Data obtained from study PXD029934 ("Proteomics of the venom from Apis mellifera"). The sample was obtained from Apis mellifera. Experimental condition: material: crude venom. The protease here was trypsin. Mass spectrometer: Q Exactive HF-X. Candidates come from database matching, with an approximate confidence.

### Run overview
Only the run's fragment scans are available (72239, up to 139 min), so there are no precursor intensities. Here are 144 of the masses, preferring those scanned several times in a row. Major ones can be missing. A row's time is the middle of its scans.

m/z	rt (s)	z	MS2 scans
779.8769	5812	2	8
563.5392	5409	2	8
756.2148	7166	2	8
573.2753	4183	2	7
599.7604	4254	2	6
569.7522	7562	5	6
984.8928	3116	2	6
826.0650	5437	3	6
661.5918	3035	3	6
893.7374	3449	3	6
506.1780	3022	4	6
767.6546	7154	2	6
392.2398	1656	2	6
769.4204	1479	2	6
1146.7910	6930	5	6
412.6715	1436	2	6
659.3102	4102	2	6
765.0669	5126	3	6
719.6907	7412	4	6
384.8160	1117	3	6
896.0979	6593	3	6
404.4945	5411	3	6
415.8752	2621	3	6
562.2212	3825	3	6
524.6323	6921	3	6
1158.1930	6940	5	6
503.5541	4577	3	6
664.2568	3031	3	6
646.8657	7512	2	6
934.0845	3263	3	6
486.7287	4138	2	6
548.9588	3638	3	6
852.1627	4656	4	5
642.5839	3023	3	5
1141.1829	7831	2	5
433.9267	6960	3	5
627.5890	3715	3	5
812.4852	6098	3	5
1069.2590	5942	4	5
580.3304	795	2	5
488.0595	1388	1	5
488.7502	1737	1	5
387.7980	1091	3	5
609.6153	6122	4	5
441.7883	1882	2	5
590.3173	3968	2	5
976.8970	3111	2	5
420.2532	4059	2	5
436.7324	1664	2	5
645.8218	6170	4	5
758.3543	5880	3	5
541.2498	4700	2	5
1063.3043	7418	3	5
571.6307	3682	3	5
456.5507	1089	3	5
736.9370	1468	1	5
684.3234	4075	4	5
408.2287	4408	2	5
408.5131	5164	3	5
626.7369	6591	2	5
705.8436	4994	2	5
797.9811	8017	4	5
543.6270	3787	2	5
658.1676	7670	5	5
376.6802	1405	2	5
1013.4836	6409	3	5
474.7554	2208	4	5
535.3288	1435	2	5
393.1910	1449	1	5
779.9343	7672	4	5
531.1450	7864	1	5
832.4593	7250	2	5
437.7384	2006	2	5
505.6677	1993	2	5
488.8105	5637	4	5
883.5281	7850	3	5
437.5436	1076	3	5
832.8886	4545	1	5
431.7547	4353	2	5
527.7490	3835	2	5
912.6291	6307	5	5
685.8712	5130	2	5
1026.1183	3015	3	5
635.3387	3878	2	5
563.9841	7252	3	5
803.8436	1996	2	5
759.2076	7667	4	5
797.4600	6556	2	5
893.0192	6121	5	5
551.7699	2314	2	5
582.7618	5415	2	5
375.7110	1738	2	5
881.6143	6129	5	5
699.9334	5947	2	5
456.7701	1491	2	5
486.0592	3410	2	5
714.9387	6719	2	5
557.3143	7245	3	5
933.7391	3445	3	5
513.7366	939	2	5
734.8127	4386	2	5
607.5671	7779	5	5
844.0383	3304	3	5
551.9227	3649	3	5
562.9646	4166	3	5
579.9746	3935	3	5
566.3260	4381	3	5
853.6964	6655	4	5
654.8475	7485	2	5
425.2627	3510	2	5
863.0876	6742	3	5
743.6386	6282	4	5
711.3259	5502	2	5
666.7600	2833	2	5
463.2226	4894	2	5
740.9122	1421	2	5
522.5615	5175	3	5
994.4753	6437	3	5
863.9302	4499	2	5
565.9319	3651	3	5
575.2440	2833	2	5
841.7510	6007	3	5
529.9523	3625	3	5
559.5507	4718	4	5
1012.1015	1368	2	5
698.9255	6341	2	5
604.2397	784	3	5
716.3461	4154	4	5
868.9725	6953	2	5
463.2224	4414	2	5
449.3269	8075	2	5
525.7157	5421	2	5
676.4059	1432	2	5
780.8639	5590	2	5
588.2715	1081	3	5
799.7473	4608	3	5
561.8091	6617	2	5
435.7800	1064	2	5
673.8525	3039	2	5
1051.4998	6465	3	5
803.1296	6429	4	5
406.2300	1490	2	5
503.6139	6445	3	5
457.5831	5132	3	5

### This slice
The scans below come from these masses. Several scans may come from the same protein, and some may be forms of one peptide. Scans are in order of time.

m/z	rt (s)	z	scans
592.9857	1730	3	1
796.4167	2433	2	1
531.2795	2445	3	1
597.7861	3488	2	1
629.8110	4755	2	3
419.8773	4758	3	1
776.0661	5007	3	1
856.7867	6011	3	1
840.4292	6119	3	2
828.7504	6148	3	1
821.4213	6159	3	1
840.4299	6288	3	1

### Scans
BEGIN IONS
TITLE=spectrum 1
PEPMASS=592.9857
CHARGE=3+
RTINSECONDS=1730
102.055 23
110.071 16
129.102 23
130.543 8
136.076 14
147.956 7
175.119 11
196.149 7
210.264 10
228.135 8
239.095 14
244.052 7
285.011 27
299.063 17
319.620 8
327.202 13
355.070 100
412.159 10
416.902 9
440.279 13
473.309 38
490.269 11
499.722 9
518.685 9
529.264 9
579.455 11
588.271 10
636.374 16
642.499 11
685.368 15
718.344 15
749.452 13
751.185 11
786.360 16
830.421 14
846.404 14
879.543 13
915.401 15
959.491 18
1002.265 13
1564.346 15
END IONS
Assignment: KDE(cam)VQEEIIYPTKK
ID confidence: long shot
Runners-up: KD(cam)EVQEEIIYPTKK (long shot); K(cam)DEVQEEIIYPTKK (long shot)
The site of the modification is ambiguous.
Explained peaks (top candidate): 102.055 (imm(E)); 129.102 (y1-H2O); 136.076 (imm(Y)); 473.309 (y4); 529.264 (b4); 636.374 (y5); 749.452 (y6); 786.360 (b6); 915.401 (b7)

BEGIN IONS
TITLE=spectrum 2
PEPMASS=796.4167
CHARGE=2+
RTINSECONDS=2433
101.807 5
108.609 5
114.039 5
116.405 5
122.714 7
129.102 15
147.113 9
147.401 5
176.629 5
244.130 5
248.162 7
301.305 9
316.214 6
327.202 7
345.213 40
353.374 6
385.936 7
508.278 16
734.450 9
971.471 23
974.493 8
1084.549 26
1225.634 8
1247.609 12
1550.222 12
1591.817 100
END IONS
Assignment: KDEVQEEIIYPTK
ID confidence: near certain
Runners-up: -
Explained peaks: 129.102 (y1-H2O); 147.113 (y1); 244.130 (b2); 248.162 (y2); 327.202 (y3-H2O); 345.213 (y3); 508.278 (y4); 734.450 (y6); 971.471 (b8); 1084.549 (b9); 1247.609 (b10); 1591.817 (parent)

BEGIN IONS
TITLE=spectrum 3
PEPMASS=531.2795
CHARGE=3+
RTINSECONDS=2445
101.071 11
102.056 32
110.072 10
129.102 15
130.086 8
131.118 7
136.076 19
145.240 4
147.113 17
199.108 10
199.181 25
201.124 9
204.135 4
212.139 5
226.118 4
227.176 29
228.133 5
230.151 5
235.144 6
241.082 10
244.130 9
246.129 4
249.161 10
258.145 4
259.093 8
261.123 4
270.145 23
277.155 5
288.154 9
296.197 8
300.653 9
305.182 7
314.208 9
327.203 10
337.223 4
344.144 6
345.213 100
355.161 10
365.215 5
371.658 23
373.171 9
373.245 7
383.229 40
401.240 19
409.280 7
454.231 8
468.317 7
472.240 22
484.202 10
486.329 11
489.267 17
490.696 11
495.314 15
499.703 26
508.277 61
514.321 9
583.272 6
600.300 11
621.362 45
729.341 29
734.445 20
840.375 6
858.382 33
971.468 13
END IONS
Same neutral mass as scan 2, in a different charge state and at about the same time. Recurring here: scan 2's b2, b8, y1, y3, y4 and y6.
Assignment: KDEVQEEIIYPTK
ID confidence: near certain
Runners-up: -
Explained peaks: 101.071 (imm(Q)); 102.056 (imm(E)); 129.102 (y1-H2O); 130.086 (y1-NH3); 136.076 (imm(Y)); 147.113 (y1); 199.108 (internal PT); 199.181 (internal II-CO); 226.118 (b2-H2O); 227.176 (internal II); 228.133 (internal VQ); 230.151 (y2-H2O); 241.082 (internal EE-H2O); 244.130 (b2); 246.129 (y4-NH3++); 249.161 (internal IY-CO); 259.093 (internal EE); 261.123 (internal YP); 277.155 (internal IY); 300.653 (b5++); 327.203 (y3-H2O); 344.144 (internal DEV); 345.213 (y3); 355.161 (b3-H2O); 373.171 (b3); 454.231 (b4-H2O); 472.240 (b4); 508.277 (y4); 583.272 (b5-NH3); 600.300 (b5); 621.362 (y5); 729.341 (b6); 734.445 (y6); 840.375 (b7-H2O); 858.382 (b7); 971.468 (b8)

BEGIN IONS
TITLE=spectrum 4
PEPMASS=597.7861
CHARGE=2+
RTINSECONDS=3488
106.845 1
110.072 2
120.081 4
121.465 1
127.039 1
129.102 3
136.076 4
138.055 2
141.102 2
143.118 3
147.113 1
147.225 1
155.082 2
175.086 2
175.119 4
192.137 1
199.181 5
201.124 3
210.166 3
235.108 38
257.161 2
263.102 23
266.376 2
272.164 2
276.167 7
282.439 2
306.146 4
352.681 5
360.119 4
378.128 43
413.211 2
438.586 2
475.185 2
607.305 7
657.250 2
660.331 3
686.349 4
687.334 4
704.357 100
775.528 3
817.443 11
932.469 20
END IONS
Assignment: DFDLPTTETR
ID confidence: near certain
Runners-up: -
Explained peaks: 120.081 (imm(F)); 175.119 (y1); 235.108 (a2); 263.102 (b2); 276.167 (y2); 352.681 (y6++); 360.119 (b3-H2O); 378.128 (b3); 607.305 (y5); 686.349 (y6-H2O); 687.334 (y6-NH3); 704.357 (y6); 817.443 (y7); 932.469 (y8)

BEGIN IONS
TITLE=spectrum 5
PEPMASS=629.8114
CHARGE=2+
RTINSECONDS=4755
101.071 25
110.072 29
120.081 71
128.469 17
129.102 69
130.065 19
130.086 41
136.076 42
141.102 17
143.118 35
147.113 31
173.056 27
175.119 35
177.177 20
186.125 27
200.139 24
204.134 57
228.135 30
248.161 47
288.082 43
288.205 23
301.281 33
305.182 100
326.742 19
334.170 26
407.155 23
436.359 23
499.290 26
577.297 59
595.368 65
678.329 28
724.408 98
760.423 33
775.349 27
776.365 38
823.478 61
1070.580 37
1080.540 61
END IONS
Assignment: DGDFVEGLLHR at M+1
ID confidence: very likely
Runners-up: -
Explained peaks: 110.072 (imm(H)); 120.081 (imm(F)); 173.056 (b2); 175.119 (y1); 288.082 (b3); 595.368 (y5); 724.408 (y6); 823.478 (y7)

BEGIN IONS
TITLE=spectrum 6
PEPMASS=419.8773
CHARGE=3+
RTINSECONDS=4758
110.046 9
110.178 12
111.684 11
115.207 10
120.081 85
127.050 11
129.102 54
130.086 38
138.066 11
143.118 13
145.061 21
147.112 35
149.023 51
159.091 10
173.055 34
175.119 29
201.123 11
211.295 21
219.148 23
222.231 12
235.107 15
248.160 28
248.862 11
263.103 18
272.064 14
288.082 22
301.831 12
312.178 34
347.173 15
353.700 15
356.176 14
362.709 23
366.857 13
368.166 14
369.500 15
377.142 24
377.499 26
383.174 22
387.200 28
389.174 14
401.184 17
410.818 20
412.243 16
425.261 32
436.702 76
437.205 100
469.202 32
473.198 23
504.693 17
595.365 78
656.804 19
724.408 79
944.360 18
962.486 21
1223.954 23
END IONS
Assignment: DGDFVEGLLHR
ID confidence: very likely
Runners-up: -
Explained peaks: 120.081 (imm(F)); 145.061 (a2); 173.055 (b2); 175.119 (y1); 288.082 (b3); 312.178 (y2); 353.700 (y6-H2O++); 362.709 (y6++); 412.243 (y7++); 425.261 (y3); 595.365 (y5); 724.408 (y6)

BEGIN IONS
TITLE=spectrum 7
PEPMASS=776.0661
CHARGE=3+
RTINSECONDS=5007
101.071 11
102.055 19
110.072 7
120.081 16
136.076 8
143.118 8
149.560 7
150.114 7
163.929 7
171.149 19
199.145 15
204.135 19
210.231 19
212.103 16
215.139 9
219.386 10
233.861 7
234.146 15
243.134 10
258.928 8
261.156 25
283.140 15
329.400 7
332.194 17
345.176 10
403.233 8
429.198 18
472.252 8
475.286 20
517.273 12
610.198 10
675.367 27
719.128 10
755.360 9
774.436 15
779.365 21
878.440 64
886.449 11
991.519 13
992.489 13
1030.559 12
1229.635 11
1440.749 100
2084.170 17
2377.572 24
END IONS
Assignment: VVDDISSGIPNAQQQVAELQSK
ID confidence: very likely
Runners-up: -
Explained peaks: 101.071 (imm(Q)); 102.055 (imm(E)); 171.149 (a2); 199.145 (b2); 234.146 (y2); 283.140 (internal PNA); 345.176 (y3-NH3); 429.198 (b4); 475.286 (y4); 675.367 (y6); 755.360 (b8-H2O); 774.436 (y7); 886.449 (b9); 1030.559 (y9); 1229.635 (y11); 1440.749 (y13)

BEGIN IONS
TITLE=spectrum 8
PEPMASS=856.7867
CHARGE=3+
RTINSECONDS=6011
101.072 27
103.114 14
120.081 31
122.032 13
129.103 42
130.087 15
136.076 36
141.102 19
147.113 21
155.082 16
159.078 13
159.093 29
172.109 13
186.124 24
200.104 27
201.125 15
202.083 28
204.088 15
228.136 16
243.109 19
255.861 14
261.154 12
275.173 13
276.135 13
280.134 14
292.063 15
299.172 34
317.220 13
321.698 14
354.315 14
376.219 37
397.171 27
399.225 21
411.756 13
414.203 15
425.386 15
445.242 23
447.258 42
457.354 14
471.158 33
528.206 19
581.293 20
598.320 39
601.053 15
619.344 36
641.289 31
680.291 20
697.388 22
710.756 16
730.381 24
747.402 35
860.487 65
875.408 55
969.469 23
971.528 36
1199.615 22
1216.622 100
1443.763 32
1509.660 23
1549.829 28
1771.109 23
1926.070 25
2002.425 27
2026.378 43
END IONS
Assignment: QAVDIAVQATQNLNNQLQTAATQK
ID confidence: near certain
Runners-up: -
Explained peaks: 101.072 (a1); 129.103 (y1-H2O); 130.087 (y1-NH3); 147.113 (y1); 172.109 (a2); 200.104 (b2); 228.136 (internal VQ); 243.109 (internal QN); 275.173 (y2); 299.172 (b3); 376.219 (y3); 397.171 (b4-NH3); 399.225 (internal AVDI); 414.203 (b4); 447.258 (y4); 581.293 (b6-NH3); 598.320 (b6); 619.344 (y6); 697.388 (b7); 730.381 (y7-NH3); 747.402 (y7); 860.487 (y8); 971.528 (y9-NH3); 1199.615 (y11-NH3); 1216.622 (y11); 1443.763 (y13)

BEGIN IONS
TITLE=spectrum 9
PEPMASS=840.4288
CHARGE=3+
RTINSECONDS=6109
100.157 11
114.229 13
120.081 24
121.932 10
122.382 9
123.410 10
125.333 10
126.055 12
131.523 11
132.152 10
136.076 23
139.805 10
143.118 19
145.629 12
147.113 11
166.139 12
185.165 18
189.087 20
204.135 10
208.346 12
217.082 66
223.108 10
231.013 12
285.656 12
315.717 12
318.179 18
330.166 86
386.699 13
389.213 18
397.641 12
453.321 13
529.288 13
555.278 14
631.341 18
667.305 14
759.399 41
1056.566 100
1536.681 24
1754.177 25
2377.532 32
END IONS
Assignment: unknown

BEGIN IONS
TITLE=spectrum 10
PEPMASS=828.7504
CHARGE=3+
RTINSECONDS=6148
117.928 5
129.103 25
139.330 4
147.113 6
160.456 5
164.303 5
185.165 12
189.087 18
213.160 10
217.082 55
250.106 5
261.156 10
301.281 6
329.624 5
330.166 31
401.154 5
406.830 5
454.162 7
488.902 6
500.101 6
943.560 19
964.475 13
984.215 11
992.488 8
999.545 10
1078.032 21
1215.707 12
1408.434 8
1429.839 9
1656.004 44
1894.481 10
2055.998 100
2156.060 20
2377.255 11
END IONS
Assignment: SELVGASSYIDINNPTVQELANK and a sodium ion in place of a proton (+21.982 Da), position not fixed by the fragments
ID confidence: toss-up
Runners-up: -
Explained peaks: 129.103 (y1-H2O); 147.113 (y1); 185.165 (internal LV-CO); 189.087 (a2); 213.160 (internal LV); 217.082 (b2); 261.156 (y2); 330.166 (b3); 964.475 (y17++); 999.545 (y9); 1078.032 (y20++); 2055.998 (y19)

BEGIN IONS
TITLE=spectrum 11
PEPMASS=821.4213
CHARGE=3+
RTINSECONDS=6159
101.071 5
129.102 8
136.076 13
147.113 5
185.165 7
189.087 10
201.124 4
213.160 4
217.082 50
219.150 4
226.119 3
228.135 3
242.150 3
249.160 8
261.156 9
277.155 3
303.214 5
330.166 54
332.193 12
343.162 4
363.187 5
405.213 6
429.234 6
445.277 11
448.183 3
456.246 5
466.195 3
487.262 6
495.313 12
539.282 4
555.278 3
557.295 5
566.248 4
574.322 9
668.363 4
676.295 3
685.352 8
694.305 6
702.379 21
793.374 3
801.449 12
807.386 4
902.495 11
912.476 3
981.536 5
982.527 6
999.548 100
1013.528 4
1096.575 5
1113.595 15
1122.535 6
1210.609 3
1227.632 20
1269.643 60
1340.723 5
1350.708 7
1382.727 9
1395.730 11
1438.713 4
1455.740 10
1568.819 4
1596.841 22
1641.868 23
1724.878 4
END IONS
Assignment: SELVGASSYIDINNPTVQELANK
ID confidence: near certain
Runners-up: -
Explained peaks: 101.071 (imm(Q)); 129.102 (y1-H2O); 136.076 (imm(Y)); 147.113 (y1); 185.165 (internal LV-CO); 189.087 (a2); 201.124 (internal TV); 213.160 (internal LV); 217.082 (b2); 228.135 (internal IN); 249.160 (internal YI-CO); 261.156 (y2); 277.155 (internal YI); 330.166 (b3); 332.193 (y3); 343.162 (internal DIN); 429.234 (b4); 445.277 (y4); 456.246 (internal IDIN); 539.282 (b6-H2O); 555.278 (internal PTVQE); 557.295 (b6); 574.322 (y5); 668.363 (internal PTVQEL); 685.352 (y6-NH3); 702.379 (y6); 801.449 (y7); 902.495 (y8); 981.536 (y9-H2O); 982.527 (y9-NH3); 999.548 (y9); 1096.575 (y10-NH3); 1113.595 (y10); 1122.535 (b11); 1210.609 (y11-NH3); 1227.632 (y11); 1340.723 (y12); 1438.713 (y13-NH3); 1455.740 (y13); 1568.819 (y14)

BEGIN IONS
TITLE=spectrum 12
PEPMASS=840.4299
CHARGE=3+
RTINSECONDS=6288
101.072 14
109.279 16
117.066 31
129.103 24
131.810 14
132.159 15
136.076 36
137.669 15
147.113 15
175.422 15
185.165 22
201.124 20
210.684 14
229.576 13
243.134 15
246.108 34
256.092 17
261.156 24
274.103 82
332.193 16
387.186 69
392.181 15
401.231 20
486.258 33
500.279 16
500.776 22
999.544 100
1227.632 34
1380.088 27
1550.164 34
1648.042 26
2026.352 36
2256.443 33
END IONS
Assignment: (cam)-SELVGASSYIDINNPTVQELANK
ID confidence: long shot
Runners-up: -
Explained peaks: 101.072 (imm(Q)); 117.066 (a1); 129.103 (y1-H2O); 136.076 (imm(Y)); 147.113 (y1); 201.124 (internal TV); 243.134 (internal EL); 246.108 (a2); 256.092 (b2-H2O); 261.156 (y2); 274.103 (b2); 332.193 (y3); 387.186 (b3); 392.181 (internal YID); 401.231 (y7++); 486.258 (b4); 500.279 (y9++); 999.544 (y9); 1227.632 (y11)

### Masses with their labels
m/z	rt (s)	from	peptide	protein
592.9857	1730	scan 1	KDE(cam)VQEEIIYPTKK (only a guess)	Cysteine proteinase CG12163 isoform X2 (A0A7M7R6H0), if the peptide is right
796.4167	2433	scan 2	KDEVQEEIIYPTK	Cysteine proteinase CG12163 isoform X2 (A0A7M7R6H0)
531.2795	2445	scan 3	KDEVQEEIIYPTK	Cysteine proteinase CG12163 isoform X2 (A0A7M7R6H0)
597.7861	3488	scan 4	DFDLPTTETR	Cysteine proteinase CG12163 isoform X2 (A0A7M7R6H0)
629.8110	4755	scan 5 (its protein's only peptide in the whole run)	DGDFVEGLLHR at M+1	Uncharacterized protein LOC408327 (A0A7M7R554) (rests on one peptide)
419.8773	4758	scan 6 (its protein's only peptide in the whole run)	DGDFVEGLLHR	Uncharacterized protein LOC408327 (A0A7M7R554) (rests on one peptide)
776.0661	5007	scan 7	VVDDISSGIPNAQQQVAELQSK	Apolipophorin-III-like protein (A0A8U1C068)
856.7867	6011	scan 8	QAVDIAVQATQNLNNQLQTAATQK	Apolipophorin-III-like protein (A0A8U1C068)
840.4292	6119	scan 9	unknown	-
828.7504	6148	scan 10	SELVGASSYIDINNPTVQELANK, carrying a sodium ion in place of a proton (+21.982 Da) at an undetermined site (only a guess)	Cysteine proteinase CG12163 isoform X2 (A0A7M7R6H0), if the peptide is right
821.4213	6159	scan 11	SELVGASSYIDINNPTVQELANK	Cysteine proteinase CG12163 isoform X2 (A0A7M7R6H0)
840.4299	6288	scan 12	(cam)-SELVGASSYIDINNPTVQELANK (only a guess)	Cysteine proteinase CG12163 isoform X2 (A0A7M7R6H0), if the peptide is right

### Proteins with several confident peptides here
- Scans 2, 3, 4 and 11: 3 peptides of Cysteine proteinase CG12163 isoform X2 (408851, A0A7M7R6H0). These scans cover residues 393-402, 409-421 and 438-460 of its 881 residues. Scans 1, 10 and 12 may belong here too.
- Scans 7 and 8: 2 peptides of Apolipophorin-III-like protein (A4, A0A8U1C068). These scans cover residues 112-133 and 169-192 of its 193 residues.